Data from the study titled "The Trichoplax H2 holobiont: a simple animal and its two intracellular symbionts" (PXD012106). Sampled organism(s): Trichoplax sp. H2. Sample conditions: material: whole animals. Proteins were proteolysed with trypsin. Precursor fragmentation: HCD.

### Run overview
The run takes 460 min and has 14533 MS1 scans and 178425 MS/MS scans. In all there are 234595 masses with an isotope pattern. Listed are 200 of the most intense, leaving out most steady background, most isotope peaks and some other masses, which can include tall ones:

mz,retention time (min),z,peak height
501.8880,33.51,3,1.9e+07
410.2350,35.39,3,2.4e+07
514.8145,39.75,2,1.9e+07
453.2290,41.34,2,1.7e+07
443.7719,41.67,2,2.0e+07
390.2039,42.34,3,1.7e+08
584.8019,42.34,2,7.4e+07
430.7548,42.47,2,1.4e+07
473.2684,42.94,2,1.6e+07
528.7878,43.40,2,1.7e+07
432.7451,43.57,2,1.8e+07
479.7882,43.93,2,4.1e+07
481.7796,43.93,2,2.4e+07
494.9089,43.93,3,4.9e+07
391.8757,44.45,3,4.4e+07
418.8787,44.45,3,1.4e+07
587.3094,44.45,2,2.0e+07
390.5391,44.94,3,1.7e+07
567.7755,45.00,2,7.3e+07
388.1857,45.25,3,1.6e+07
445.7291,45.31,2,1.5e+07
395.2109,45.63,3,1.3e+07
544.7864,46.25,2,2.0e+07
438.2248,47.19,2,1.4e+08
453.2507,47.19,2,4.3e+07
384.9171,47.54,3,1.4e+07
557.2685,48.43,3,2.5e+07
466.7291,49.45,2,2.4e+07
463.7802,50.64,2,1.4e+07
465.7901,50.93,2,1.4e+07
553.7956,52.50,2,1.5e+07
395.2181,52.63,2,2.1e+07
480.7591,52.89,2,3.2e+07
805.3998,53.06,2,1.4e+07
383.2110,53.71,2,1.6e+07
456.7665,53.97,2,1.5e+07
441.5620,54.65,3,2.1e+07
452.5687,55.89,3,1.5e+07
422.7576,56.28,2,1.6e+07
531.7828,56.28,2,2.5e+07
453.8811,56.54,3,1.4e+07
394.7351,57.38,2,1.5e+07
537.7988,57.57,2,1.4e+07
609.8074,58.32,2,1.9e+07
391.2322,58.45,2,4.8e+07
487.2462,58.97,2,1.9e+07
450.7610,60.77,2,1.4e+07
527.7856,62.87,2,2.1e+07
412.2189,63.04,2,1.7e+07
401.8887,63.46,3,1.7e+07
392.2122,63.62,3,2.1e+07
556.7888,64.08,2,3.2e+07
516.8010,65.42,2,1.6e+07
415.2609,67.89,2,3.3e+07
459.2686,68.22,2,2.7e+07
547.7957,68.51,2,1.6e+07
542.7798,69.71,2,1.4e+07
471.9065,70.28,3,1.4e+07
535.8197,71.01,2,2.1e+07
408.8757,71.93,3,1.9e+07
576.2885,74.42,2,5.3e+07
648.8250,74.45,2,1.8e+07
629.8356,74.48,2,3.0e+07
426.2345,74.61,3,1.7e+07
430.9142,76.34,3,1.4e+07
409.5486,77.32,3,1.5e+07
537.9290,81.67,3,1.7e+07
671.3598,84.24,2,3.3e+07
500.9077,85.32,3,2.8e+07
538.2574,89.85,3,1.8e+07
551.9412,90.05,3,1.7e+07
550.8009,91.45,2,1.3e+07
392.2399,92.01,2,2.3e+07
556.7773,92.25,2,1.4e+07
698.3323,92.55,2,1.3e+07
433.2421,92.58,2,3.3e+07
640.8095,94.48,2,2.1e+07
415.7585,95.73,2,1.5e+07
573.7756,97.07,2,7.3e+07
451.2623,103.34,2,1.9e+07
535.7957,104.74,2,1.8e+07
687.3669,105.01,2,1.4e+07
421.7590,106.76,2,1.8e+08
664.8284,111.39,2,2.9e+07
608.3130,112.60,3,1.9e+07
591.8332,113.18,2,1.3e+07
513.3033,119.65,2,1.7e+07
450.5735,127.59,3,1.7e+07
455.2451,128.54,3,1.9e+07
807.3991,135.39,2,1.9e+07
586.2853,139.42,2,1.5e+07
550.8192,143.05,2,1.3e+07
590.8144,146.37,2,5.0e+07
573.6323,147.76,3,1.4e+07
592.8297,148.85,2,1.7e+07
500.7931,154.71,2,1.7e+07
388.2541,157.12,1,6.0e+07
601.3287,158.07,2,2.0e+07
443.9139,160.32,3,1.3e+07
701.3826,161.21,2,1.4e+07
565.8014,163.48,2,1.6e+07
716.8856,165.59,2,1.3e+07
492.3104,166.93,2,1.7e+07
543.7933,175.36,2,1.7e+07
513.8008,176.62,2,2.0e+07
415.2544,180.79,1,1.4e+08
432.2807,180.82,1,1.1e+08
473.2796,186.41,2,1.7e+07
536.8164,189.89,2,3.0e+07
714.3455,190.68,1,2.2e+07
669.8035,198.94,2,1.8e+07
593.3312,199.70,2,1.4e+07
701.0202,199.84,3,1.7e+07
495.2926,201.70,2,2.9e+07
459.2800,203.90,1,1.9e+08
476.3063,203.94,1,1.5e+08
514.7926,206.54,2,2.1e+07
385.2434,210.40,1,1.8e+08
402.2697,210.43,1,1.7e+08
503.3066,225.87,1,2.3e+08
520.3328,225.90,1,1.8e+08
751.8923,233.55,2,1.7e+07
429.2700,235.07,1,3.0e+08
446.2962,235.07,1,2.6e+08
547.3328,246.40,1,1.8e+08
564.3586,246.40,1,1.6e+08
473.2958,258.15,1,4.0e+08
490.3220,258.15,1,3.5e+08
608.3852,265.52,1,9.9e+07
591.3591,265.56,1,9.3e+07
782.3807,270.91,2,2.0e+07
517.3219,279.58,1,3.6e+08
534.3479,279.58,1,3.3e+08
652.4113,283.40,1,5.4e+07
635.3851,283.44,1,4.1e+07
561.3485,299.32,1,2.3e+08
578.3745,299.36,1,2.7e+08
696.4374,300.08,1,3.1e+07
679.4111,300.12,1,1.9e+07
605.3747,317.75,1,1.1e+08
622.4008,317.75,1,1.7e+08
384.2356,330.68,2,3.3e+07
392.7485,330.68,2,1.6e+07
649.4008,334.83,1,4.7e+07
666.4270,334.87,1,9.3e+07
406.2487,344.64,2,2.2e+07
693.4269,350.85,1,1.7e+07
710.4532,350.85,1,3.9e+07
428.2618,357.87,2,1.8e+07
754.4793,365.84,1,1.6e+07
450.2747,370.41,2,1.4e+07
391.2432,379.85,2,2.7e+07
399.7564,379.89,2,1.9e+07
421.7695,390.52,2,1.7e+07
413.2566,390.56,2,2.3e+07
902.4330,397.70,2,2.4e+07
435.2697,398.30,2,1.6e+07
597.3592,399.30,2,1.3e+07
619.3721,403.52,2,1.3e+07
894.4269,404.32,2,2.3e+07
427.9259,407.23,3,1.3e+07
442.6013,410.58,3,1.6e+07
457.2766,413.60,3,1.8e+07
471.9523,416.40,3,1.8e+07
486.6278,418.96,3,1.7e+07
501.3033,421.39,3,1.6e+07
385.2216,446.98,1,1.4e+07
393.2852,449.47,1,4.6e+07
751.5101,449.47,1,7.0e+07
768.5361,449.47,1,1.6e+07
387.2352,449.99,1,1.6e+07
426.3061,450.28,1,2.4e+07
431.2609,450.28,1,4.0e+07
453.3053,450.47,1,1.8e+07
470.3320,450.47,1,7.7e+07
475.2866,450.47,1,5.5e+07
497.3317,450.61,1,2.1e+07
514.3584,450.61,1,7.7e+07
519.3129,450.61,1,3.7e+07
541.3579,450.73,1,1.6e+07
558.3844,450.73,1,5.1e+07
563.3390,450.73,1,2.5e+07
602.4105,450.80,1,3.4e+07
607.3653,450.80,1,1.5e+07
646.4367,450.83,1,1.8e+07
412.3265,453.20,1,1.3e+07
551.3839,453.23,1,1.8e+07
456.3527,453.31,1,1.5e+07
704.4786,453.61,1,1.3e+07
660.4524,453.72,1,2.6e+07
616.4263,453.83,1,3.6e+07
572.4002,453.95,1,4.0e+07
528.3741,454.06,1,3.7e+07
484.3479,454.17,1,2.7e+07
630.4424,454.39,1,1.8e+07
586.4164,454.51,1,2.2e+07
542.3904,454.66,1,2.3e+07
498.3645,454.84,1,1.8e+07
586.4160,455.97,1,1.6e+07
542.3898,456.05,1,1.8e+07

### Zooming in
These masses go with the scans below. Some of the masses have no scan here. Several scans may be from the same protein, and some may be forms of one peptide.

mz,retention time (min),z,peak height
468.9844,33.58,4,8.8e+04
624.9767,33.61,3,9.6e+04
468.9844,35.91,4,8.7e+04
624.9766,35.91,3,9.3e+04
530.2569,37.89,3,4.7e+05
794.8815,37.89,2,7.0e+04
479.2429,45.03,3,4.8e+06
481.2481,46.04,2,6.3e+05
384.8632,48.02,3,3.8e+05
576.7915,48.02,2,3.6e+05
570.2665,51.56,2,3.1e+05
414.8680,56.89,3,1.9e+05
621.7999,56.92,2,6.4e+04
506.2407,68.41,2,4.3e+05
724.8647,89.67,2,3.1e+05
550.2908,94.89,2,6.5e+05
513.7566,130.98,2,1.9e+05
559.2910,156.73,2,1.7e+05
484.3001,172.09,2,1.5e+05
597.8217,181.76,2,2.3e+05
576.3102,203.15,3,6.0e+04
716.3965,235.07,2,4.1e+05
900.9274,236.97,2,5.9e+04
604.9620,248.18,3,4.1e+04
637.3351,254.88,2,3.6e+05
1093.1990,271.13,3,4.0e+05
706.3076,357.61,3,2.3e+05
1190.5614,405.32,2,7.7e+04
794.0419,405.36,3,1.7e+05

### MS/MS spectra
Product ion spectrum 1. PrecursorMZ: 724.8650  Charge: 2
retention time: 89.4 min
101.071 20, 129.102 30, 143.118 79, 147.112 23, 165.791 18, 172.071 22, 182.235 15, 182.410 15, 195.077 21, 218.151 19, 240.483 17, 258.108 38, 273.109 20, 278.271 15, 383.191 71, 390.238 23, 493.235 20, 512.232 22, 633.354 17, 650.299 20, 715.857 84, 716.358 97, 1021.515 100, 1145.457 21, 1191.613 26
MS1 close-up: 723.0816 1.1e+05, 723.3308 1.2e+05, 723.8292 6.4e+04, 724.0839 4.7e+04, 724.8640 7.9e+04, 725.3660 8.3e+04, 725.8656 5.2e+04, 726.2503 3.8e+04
Candidate: QEGITDTAAATATAK, 90%
Fragment assignments: 1021.515 [y11], 716.358 [parent-NH3++], 715.857 [parent-H2O++], 258.108 [b2], 129.102 [y1-H2O], 1191.613 [y13], 147.112 [y1], 390.238 [y4], 512.232 [b5-NH3], 101.071 [a1], 218.151 [y2], 633.354 [y7]

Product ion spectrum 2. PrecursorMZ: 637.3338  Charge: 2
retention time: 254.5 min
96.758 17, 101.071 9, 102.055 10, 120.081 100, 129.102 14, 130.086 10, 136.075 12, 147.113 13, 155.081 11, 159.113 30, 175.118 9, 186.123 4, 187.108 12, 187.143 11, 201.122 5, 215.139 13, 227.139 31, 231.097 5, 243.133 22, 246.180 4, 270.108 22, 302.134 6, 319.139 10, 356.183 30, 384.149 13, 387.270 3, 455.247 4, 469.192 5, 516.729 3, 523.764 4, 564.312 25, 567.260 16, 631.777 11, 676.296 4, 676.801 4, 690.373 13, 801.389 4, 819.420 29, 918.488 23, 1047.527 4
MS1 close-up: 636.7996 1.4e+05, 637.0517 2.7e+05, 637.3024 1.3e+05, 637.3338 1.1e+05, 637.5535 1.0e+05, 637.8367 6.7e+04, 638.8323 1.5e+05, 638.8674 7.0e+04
Candidate: [+42.0106]-ALEVESTDVIR, 99%
Fragment assignments: 227.139 [b2], 356.183 [b3], 819.420 [y7], 918.488 [y8], 690.373 [y6], 102.055 [immonium E], 175.118 [y1], 1047.527 [y9], 455.247 [b4], 387.270 [y3]

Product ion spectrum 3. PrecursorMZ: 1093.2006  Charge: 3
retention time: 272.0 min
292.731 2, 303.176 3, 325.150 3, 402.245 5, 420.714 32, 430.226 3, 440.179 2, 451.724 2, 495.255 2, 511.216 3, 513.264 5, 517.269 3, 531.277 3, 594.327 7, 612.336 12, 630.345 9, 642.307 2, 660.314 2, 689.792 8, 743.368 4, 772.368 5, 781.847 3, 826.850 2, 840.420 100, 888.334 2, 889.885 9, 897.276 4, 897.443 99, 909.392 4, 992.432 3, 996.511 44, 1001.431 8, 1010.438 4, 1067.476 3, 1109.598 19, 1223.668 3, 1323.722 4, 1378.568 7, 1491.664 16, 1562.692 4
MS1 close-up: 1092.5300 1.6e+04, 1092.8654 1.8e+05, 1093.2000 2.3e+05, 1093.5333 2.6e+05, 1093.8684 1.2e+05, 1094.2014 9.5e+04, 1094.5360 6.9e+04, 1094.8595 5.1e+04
Candidate: unassigned

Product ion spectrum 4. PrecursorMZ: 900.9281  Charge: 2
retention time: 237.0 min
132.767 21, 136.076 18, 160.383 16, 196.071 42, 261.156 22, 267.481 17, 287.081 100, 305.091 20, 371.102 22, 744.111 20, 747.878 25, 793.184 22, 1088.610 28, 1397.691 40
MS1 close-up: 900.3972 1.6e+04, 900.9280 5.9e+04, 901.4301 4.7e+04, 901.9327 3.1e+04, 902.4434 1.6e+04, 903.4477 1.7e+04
Candidate: GC[+57.0215]SVPIGVYTEFTENK, 60%
Fragment assignments: 287.081 [b3-H2O], 1397.691 [y12], 261.156 [y2], 305.091 [b3], 136.076 [immonium Y]

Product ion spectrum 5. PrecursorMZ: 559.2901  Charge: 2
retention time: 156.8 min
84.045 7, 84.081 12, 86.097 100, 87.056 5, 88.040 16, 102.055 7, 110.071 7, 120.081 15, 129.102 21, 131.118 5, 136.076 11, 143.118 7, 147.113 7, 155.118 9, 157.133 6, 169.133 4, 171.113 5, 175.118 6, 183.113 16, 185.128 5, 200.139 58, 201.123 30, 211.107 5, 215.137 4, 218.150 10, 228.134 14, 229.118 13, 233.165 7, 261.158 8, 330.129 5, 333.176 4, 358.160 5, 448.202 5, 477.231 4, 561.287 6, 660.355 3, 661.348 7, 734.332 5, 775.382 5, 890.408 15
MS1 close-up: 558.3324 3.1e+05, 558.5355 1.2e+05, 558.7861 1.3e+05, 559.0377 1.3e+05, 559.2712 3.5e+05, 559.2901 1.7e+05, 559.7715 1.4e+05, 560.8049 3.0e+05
Candidate: DLEVALTDNK, 99%
Fragment assignments: 86.097 [immonium L/I], 201.123 [a2], 129.102 [y1-H2O], 88.040 [a1], 229.118 [b2], 84.081 [immonium K-NH3], 261.158 [y2], 143.118 [int VA-CO], 102.055 [immonium E], 661.348 [y6], 147.113 [y1], 84.045 [immonium E-H2O], 157.133 [int AL-CO], 185.128 [int AL], 358.160 [b3], 87.056 [immonium N], 171.113 [int VA], 211.107 [b2-H2O], 477.231 [y4], 215.137 [int LT]
Probable second peptide in the scan: NLDDVIDDAK (2+, m/z 559.27): 218.150 [y2], 228.134 [b2], 333.176 [y3], 448.202 [y4], 561.287 [y5], 660.355 [y6], 775.382 [y7], 890.408 [y8]

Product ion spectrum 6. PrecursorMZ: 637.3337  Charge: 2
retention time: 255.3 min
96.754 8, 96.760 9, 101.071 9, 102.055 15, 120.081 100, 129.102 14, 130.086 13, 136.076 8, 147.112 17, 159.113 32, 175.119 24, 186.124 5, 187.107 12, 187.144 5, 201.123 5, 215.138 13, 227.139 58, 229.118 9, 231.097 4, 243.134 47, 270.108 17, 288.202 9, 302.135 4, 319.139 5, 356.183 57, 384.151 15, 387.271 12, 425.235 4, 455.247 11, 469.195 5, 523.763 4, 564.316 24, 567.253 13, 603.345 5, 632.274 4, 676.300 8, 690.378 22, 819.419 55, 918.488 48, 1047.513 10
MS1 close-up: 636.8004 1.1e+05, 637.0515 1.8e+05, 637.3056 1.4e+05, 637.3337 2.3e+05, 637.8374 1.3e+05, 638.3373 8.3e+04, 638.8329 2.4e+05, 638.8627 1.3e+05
The same precursor as scan 2. Shared peaks include that scan's b2, b3, b4, y1, y3, y6, y7 and y8.
Candidate: [+42.0106]-ALEVESTDVIR, 99%
Fragment assignments: 227.139 [b2], 356.183 [b3], 819.419 [y7], 918.488 [y8], 243.134 [int LE], 175.119 [y1], 690.378 [y6], 102.055 [immonium E], 215.138 [int LE-CO], 387.271 [y3], 455.247 [b4], 229.118 [int EV], 288.202 [y2], 201.123 [int EV-CO], 603.345 [y5]

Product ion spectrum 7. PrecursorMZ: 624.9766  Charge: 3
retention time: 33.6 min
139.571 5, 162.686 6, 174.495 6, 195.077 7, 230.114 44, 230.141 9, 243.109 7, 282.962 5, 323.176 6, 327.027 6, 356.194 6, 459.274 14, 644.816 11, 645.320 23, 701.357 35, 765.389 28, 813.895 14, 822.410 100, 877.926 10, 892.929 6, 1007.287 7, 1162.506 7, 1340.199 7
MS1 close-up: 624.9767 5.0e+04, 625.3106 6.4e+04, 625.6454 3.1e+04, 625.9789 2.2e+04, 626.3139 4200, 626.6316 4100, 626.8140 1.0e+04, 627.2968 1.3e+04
Candidate: TQNQIEEQKEADRQR, 90%
Fragment assignments: 822.410 [y13++], 230.114 [b2], 701.357 [y11++], 765.389 [y12++], 813.895 [y13-NH3++], 459.274 [y3], 644.816 [y10++], 877.926 [y14-NH3++], 230.141 [y3++], 243.109 [int QN], 356.194 [int NQI], 323.176 [y5++]

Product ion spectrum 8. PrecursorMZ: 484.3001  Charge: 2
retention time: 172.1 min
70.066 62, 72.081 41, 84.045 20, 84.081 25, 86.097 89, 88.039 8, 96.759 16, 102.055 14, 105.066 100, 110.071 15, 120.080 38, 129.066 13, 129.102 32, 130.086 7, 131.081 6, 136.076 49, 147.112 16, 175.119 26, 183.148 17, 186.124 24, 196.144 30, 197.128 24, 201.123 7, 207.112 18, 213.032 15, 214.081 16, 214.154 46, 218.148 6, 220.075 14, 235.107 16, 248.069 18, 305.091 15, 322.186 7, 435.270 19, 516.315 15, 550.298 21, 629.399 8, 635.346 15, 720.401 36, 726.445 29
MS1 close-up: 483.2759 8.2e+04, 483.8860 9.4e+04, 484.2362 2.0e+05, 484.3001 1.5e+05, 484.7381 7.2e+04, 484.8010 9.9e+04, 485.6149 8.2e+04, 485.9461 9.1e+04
Candidate: QIPLIVER, 98%
Fragment assignments: 86.097 [immonium L/I], 70.066 [immonium P], 214.154 [a2], 72.081 [immonium V], 726.445 [y6], 175.119 [y1], 84.045 [immonium E-H2O], 516.315 [y4], 102.055 [immonium E], 629.399 [y5]
Probable second peptide in the scan: SC[+57.0215]GIDIFR (2+, m/z 484.24): 248.069 [b2], 305.091 [b3], 322.186 [y2], 435.270 [y3], 550.298 [y4], 720.401 [y6]

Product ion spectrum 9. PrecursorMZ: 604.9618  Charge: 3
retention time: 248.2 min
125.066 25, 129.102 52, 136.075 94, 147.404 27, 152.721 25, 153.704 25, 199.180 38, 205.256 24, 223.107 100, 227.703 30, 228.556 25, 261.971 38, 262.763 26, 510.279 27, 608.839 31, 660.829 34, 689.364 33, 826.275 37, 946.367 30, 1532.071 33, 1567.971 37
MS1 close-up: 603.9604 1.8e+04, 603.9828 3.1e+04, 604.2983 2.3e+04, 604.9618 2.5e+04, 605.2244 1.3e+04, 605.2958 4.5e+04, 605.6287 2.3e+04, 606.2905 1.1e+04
Candidate: no reliable match

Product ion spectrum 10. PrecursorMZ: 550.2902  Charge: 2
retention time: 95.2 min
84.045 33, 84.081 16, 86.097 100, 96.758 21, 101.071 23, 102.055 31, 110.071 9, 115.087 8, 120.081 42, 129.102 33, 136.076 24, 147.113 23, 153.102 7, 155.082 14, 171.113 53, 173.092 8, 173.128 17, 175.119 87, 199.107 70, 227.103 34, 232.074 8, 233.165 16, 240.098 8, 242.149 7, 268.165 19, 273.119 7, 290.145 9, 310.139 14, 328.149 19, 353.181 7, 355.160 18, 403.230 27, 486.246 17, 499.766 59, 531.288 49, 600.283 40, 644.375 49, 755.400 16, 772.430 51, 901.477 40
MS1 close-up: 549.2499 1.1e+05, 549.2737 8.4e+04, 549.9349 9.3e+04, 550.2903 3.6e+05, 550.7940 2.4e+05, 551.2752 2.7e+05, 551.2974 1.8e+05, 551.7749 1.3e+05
Candidate: TPEQIQLDR, 99%
Fragment assignments: 86.097 [immonium L/I], 175.119 [y1], 199.107 [b2], 499.766 [y8++], 171.113 [a2], 772.430 [y6], 531.288 [y4], 644.375 [y5], 901.477 [y7], 227.103 [int PE], 84.045 [immonium E-H2O], 102.055 [immonium E], 403.230 [y3], 101.071 [immonium Q], 328.149 [b3], 355.160 [int PEQ], 755.400 [y6-NH3], 310.139 [b3-H2O], 290.145 [y2], 242.149 [int QI], 273.119 [y2-NH3]

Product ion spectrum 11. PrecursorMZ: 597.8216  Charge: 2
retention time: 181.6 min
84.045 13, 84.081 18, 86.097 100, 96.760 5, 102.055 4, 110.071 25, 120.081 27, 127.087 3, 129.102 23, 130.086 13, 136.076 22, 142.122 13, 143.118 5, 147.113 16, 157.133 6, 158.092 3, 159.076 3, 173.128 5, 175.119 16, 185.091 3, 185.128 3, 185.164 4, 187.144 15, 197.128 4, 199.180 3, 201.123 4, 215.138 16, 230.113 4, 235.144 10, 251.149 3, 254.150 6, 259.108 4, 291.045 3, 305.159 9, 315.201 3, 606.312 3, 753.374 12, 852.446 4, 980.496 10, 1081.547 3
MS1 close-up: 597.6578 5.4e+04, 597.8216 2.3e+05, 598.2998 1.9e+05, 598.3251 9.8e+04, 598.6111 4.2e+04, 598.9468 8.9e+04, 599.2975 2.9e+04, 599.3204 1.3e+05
Candidate: ITGAVFSLDGSK, 99%
Fragment assignments: 86.097 [immonium L/I], 120.081 [immonium F], 129.102 [y1-H2O], 84.081 [immonium K-NH3], 147.113 [y1], 215.138 [b2], 187.144 [a2], 130.086 [y1-NH3], 753.374 [y7], 980.496 [y10], 254.150 [b3-H2O], 173.128 [int SL-CO], 230.113 [int TGA], 201.123 [int SL], 197.128 [b2-H2O], 852.446 [y8], 159.076 [int TG], 1081.547 [y11], 606.312 [y6]

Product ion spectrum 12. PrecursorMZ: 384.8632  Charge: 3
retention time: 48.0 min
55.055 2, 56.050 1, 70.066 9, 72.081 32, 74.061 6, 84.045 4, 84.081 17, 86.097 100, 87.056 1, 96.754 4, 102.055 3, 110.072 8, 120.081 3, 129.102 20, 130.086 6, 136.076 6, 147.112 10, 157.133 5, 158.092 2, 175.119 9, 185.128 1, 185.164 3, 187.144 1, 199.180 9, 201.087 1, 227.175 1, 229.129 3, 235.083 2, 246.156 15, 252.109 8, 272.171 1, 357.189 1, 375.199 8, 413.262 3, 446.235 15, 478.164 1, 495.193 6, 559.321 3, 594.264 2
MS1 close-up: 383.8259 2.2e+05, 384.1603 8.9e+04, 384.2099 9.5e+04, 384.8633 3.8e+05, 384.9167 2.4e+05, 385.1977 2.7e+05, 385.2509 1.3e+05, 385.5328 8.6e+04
Candidate: NHGGEVLAEAR, 99%
Fragment assignments: 86.097 [immonium L/I], 72.081 [immonium V], 246.156 [y2], 446.235 [y4], 175.119 [y1], 375.199 [y3], 110.072 [immonium H], 252.109 [b2], 495.193 [b5], 157.133 [int LA-CO], 84.045 [immonium E-H2O], 559.321 [y5], 229.129 [y2-NH3], 102.055 [immonium E], 235.083 [b2-NH3], 158.092 [y1-NH3], 594.264 [b6], 201.087 [int AE], 87.056 [a1], 185.128 [int LA], 357.189 [y3-H2O], 478.164 [b5-NH3]

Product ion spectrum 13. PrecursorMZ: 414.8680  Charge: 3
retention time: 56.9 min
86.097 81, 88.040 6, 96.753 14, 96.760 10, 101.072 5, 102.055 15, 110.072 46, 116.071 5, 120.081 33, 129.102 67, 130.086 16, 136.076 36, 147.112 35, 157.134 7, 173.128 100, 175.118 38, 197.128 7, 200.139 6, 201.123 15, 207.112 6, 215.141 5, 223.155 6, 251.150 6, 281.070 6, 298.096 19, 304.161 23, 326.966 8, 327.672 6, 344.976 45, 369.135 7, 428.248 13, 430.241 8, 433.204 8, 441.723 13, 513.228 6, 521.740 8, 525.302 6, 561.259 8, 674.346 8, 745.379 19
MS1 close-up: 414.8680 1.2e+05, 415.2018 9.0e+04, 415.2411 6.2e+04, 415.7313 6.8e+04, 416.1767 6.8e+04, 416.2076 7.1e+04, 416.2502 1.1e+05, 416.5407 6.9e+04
Candidate: SLC[+57.0215]HALQEER, 99%
Fragment assignments: 173.128 [a2], 86.097 [immonium L/I], 110.072 [immonium H], 175.118 [y1], 304.161 [y2], 298.096 [int C[+57.0215]H], 745.379 [y6], 102.055 [immonium E], 201.123 [b2], 441.723 [y7++], 674.346 [y5], 433.204 [y3], 521.740 [y8++], 561.259 [y4], 369.135 [int C[+57.0215]HA], 513.228 [y8-NH3++], 101.072 [immonium Q]

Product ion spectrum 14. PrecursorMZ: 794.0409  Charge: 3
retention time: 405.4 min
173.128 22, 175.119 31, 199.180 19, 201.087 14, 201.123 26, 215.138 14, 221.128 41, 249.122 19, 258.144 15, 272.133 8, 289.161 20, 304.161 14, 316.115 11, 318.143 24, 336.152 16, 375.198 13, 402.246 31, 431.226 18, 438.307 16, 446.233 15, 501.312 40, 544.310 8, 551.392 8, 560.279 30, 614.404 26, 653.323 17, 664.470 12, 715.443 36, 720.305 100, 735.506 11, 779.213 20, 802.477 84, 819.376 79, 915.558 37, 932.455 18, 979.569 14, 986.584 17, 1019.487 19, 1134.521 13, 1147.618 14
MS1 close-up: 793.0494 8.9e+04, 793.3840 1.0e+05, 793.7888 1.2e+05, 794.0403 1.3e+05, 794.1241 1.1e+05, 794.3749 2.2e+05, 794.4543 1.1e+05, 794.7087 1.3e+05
Candidate: TFSLISAYTDFDSLVC[+57.0215]NAAER, 99%
Fragment assignments: 720.305 [y6], 819.376 [y7], 221.128 [a2], 175.119 [y1], 560.279 [y5], 201.123 [int SL], 318.143 [b3-H2O], 173.128 [int SL-CO], 249.122 [b2], 1019.487 [y9], 431.226 [b4-H2O], 932.455 [y8], 336.152 [b3], 446.233 [y4], 201.087 [int AE], 304.161 [y2], 1134.521 [y10], 375.198 [y3], 544.310 [b5-H2O], 272.133 [y5-NH3++]
Probable second peptide in the scan: KPLVIIAEDIDGEALSTLVLNR (3+, m/z 793.79): 289.161 [y2], 402.246 [y3], 438.307 [b4], 501.312 [y4], 551.392 [b5], 664.470 [b6], 715.443 [y6], 735.506 [b7], 802.477 [y7], 915.558 [y8]

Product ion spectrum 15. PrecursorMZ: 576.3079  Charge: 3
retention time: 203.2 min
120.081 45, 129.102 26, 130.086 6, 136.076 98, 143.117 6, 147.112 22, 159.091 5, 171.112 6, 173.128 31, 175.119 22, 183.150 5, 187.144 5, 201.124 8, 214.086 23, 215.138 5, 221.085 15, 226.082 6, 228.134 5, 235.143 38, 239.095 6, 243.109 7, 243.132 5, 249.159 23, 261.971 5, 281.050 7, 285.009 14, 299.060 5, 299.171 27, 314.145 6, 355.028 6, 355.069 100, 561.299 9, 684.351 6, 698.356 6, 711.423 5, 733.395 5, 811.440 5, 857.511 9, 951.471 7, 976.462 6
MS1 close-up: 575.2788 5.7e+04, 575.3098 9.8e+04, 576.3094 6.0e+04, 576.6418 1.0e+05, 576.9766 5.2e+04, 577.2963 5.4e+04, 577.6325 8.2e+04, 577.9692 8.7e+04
Candidate: none found

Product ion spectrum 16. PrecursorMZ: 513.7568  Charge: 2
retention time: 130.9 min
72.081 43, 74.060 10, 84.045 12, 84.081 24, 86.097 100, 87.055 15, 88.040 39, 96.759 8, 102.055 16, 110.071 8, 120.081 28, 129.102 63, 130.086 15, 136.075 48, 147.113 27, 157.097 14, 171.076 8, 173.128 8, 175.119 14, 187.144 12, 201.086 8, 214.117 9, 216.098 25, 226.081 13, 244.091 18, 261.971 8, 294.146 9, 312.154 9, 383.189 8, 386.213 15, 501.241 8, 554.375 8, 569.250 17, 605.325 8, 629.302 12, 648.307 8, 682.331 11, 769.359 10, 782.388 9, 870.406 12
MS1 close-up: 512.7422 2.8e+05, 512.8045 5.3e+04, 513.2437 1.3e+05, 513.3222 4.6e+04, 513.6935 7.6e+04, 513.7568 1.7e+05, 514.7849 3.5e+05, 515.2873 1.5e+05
Candidate: GVTSLC[+57.0215]FSR, 99%
Fragment assignments: 86.097 [immonium L/I], 129.102 [a2], 72.081 [immonium V], 120.081 [immonium F], 569.250 [y4], 157.097 [b2], 175.119 [y1], 870.406 [y7], 682.331 [y5], 769.359 [y6], 74.060 [immonium T]

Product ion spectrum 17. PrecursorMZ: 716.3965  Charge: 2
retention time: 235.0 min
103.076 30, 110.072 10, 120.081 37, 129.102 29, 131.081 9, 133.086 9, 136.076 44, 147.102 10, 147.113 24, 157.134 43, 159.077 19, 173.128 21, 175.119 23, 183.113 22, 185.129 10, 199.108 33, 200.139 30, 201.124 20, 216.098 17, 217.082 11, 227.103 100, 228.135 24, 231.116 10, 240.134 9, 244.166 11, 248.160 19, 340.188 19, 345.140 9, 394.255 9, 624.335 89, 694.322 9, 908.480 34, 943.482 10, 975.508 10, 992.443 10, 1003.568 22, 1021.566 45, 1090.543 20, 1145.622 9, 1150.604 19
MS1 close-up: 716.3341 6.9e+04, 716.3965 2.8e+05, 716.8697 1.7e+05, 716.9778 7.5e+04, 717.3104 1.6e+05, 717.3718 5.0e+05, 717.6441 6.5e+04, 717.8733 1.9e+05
Candidate: ALPEIGQTNLFTK, 99%
Fragment assignments: 624.335 [y11++], 1021.566 [y9], 157.134 [a2], 120.081 [immonium F], 908.480 [y8], 129.102 [y1-H2O], 147.113 [y1], 1150.604 [y10], 248.160 [y2], 340.188 [int LPE], 185.129 [b2]

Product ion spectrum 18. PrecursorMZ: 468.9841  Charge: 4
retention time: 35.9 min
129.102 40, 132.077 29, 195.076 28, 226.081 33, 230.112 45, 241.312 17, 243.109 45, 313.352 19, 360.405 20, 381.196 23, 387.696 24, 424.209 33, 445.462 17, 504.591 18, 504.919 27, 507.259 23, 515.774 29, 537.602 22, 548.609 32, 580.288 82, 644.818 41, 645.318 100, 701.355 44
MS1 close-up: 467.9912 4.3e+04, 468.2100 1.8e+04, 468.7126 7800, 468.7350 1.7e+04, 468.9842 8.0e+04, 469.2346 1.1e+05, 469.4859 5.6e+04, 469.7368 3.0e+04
The same neutral mass as scan 7, at another charge, but 2 min later. Recurring here: that scan's b2, y10++ and y11++.
Candidate: TQNQIEEQKEADRQR, 90%
Fragment assignments: 580.288 [y9++], 230.112 [b2], 243.109 [int QN], 701.355 [y11++], 644.818 [y10++], 548.609 [y13+++], 515.774 [y8++], 387.696 [y6++], 507.259 [y8-NH3++]

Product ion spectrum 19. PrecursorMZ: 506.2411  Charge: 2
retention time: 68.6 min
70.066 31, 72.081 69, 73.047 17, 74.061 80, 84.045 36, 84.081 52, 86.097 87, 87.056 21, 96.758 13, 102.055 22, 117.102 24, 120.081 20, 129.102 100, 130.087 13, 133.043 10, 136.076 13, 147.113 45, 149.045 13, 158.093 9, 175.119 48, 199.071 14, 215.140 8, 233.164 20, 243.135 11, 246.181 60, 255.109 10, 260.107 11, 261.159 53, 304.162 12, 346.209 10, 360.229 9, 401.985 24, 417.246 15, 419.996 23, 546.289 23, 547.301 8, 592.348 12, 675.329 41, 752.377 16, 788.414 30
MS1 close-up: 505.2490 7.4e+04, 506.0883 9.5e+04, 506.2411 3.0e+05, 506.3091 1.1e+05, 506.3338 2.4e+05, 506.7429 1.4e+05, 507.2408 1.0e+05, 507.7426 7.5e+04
Candidate: VC[+57.0215]C[+57.0215]FVAQK, 98%
Fragment assignments: 129.102 [y1-H2O], 72.081 [immonium V], 84.081 [immonium K-NH3], 147.113 [y1], 84.045 [immonium Q-NH3], 120.081 [immonium F], 752.377 [y6], 130.087 [y1-NH3], 592.348 [y5], 260.107 [b2], 133.043 [immonium C(cam)], 346.209 [y3]

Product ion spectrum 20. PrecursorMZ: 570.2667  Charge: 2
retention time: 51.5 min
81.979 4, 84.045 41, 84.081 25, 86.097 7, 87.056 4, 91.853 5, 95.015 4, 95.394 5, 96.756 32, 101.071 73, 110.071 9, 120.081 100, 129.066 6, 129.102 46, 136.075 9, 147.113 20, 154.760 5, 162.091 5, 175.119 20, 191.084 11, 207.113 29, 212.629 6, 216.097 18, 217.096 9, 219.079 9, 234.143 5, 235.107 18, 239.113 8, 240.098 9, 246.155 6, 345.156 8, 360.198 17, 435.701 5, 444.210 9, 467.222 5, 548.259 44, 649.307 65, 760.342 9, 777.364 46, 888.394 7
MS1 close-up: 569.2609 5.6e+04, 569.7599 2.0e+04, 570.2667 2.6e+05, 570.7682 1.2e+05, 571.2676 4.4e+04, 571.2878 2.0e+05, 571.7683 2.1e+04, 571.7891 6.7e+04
Candidate: FSQQTGMNAR, 99%
Fragment assignments: 120.081 [immonium F], 101.071 [immonium Q], 777.364 [y7], 548.259 [y5], 84.045 [immonium Q-NH3], 207.113 [a2], 175.119 [y1], 235.107 [b2], 216.097 [int SQ], 360.198 [y3], 760.342 [y7-NH3], 444.210 [y8-H2O++], 217.096 [b2-H2O], 345.156 [b3-H2O], 888.394 [y8-NH3], 246.155 [y2], 87.056 [immonium N]

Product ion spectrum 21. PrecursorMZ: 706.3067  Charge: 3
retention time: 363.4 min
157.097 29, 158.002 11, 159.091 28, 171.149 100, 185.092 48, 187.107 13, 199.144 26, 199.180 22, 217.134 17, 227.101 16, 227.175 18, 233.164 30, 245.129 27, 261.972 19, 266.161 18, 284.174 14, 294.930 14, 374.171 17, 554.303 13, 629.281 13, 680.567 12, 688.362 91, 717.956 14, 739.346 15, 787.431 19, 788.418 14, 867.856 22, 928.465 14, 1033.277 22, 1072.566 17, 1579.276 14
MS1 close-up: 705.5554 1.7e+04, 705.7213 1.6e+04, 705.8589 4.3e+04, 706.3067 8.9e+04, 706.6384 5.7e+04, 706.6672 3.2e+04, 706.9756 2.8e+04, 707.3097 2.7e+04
Candidate: no peptide assigned

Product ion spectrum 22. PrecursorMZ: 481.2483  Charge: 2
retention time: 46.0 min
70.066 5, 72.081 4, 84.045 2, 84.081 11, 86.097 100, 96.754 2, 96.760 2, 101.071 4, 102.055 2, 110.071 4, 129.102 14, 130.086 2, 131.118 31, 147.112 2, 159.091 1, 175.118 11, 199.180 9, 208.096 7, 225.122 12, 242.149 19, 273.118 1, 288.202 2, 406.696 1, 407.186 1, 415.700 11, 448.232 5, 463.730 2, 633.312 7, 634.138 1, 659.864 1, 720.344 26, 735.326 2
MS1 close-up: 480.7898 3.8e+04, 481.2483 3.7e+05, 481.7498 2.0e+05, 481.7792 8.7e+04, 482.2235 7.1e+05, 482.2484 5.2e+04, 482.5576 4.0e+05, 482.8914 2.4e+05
Candidate: LQSGQC[+57.0215]LR, 99%
Fragment assignments: 86.097 [immonium L/I], 720.344 [y6], 242.149 [b2], 225.122 [b2-NH3], 175.118 [y1], 415.700 [y7-H2O++], 633.312 [y5], 448.232 [y3], 101.071 [immonium Q], 84.045 [immonium Q-NH3], 288.202 [y2], 273.118 [int QSG]

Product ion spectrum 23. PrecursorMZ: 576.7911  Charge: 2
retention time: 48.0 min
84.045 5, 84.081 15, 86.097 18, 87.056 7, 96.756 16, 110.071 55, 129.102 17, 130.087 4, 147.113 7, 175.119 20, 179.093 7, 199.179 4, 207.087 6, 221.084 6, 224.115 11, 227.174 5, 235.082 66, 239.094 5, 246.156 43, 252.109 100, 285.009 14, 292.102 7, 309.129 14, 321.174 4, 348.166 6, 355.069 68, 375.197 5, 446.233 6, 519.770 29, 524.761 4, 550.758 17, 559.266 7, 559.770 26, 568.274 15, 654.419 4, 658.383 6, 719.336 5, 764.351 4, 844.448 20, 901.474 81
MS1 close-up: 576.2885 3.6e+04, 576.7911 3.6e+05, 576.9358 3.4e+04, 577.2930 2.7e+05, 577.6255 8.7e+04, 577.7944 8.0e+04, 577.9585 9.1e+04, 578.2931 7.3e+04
The same neutral mass as scan 12, at another charge and at about the same time. The peaks in common include that scan's b2, y1, y2, y3 and y4.
Candidate: NHGGEVLAEAR, 99%
Fragment assignments: 252.109 [b2], 901.474 [y9], 235.082 [b2-NH3], 110.071 [immonium H], 246.156 [y2], 519.770 [y10++], 844.448 [y8], 175.119 [y1], 86.097 [immonium L/I], 568.274 [parent-NH3++], 309.129 [b3], 224.115 [a2], 87.056 [a1], 292.102 [b3-NH3], 658.383 [y6], 446.233 [y4], 375.197 [y3], 84.045 [immonium E-H2O], 239.094 [b5-H2O++]

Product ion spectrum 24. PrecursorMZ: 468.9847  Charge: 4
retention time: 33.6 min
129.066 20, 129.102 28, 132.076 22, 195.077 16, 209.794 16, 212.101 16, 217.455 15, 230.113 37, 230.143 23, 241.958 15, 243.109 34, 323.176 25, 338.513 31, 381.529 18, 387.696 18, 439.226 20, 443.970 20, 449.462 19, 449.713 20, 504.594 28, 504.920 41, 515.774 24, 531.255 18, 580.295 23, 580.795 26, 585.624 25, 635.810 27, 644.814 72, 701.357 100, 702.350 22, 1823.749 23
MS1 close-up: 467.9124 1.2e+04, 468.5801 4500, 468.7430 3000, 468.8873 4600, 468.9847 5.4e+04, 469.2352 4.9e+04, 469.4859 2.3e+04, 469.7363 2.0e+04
The same neutral mass as scan 7, in a different charge state and at about the same time. The peaks in common include scan 7's b2, y3++, y5++, y10++ and y11++.
Candidate: TQNQIEEQKEADRQR, 99%
Fragment assignments: 701.357 [y11++], 644.814 [y10++], 230.113 [b2], 243.109 [int QN], 635.810 [y10-H2O++], 580.795 [y9++ isotope], 323.176 [y5++], 515.774 [y8++], 230.143 [y3++], 580.295 [y9++], 387.696 [y6++], 212.101 [b2-H2O]

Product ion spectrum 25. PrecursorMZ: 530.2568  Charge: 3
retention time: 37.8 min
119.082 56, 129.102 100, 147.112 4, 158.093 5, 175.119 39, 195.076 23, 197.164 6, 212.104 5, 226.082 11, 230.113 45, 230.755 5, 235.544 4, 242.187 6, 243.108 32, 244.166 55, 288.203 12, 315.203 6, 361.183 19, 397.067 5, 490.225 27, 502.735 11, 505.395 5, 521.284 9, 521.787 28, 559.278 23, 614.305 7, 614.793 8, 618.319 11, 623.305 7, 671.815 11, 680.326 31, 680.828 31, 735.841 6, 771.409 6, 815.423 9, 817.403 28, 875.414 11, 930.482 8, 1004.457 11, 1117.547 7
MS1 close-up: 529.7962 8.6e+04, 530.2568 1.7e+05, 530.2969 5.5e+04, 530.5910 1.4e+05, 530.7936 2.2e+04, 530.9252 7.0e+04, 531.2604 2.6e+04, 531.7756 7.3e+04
Against scan 18, this peptide measures about 284.16 Da lighter. Recurring here: scan 18's b2. Shifted by that mass, divided by the ion's charge: that scan's y10++ to 502.735 (y8++ here), y11++ to 559.278 (y9++ here).
Candidate: TQNQIEEQKEADR, 99%
Fragment assignments: 230.113 [b2], 175.119 [y1], 680.828 [y11++ isotope], 680.326 [y11++], 490.225 [y4], 559.278 [y9++], 361.183 [y3], 875.414 [y7], 618.319 [y5], 671.815 [y11-NH3++], 1004.457 [y8], 502.735 [y8++], 614.793 [b10++], 1117.547 [y9], 614.305 [y10-H2O++], 623.305 [y10++], 735.841 [y12-NH3++], 212.104 [b2-H2O], 158.093 [y1-NH3]

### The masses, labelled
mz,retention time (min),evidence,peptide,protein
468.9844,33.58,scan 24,TQNQIEEQKEADRQR,Uncharacterized protein (B3RWJ3)
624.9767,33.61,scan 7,TQNQIEEQKEADRQR,Uncharacterized protein (B3RWJ3)
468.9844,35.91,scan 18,TQNQIEEQKEADRQR,Uncharacterized protein (B3RWJ3)
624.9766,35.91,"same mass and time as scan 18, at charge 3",TQNQIEEQKEADRQR,Uncharacterized protein (B3RWJ3)
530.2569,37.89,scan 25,TQNQIEEQKEADR,Uncharacterized protein (B3RWJ3)
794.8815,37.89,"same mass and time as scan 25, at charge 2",TQNQIEEQKEADR,Uncharacterized protein (B3RWJ3)
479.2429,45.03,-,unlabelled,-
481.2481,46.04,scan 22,LQSGQC[+57.0215]LR,WD40 repeat-containing protein SMU1 (B3RHZ1)
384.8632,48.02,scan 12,NHGGEVLAEAR,hydroxymethylbilane synthase (B3RTQ8)
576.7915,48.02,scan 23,NHGGEVLAEAR,hydroxymethylbilane synthase (B3RTQ8)
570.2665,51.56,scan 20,FSQQTGMNAR,Caspase 3 (B3S1J3)
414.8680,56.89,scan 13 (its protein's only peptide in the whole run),SLC[+57.0215]HALQEER,Uncharacterized protein (B3RWF0) (rests on one peptide)
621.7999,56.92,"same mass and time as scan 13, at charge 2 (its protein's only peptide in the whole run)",SLC[+57.0215]HALQEER,Uncharacterized protein (B3RWF0) (rests on one peptide)
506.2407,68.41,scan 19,VC[+57.0215]C[+57.0215]FVAQK,Caspase 3 (B3S1J3)
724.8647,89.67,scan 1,QEGITDTAAATATAK,Uncharacterized protein (B3RWJ3)
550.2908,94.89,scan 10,TPEQIQLDR,Uncharacterized protein (B3RWJ3)
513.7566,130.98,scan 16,GVTSLC[+57.0215]FSR,WD40 repeat-containing protein SMU1 (B3RHZ1)
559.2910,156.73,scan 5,DLEVALTDNK,hydroxymethylbilane synthase (B3RTQ8)
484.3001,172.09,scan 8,QIPLIVER,Rho-GAP domain-containing protein (B3SBY9)
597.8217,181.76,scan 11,ITGAVFSLDGSK,hydroxymethylbilane synthase (B3RTQ8)
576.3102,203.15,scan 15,unlabelled,-
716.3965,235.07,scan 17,ALPEIGQTNLFTK,hydroxymethylbilane synthase (B3RTQ8)
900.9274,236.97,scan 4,GC[+57.0215]SVPIGVYTEFTENK (uncertain),"hydroxymethylbilane synthase (B3RTQ8), if the peptide is right"
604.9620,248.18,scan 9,unlabelled,-
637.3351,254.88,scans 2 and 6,[+42.0106]-ALEVESTDVIR,WD40 repeat-containing protein SMU1 (B3RHZ1)
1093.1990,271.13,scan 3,unlabelled,-
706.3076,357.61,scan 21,unlabelled,-
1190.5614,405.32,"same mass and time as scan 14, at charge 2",TFSLISAYTDFDSLVC[+57.0215]NAAER,hydroxymethylbilane synthase (B3RTQ8)
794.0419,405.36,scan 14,TFSLISAYTDFDSLVC[+57.0215]NAAER,hydroxymethylbilane synthase (B3RTQ8)

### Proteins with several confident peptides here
- Scans 1, 7, 10, 18, 24 and 25: 4 peptides of Uncharacterized protein (TRIADDRAFT_56769, B3RWJ3, Trichoplax adhaerens). These scans cover residues 120-134, 143-151 and 176-190 of its 298 residues.
- Scans 2, 6, 16 and 22: 3 peptides of WD40 repeat-containing protein SMU1 (TRIADDRAFT_52324, B3RHZ1, Trichoplax adhaerens). These scans cover residues 2-12, 293-300 and 309-317 of its 513 residues.
- Scans 5, 11, 12, 14, 17 and 23: 5 peptides of hydroxymethylbilane synthase (TRIADDRAFT_56012, B3RTQ8, Trichoplax adhaerens). These scans cover residues 55-77, 182-202, 229-240 and 296-306 of its 314 residues. Scan 4 may belong here too.
- Scans 19 and 20: 2 peptides of Caspase 3 (TRIADDRAFT_27764, B3S1J3, Trichoplax adhaerens). These scans cover residues 5-14 and 186-193 of its 234 residues.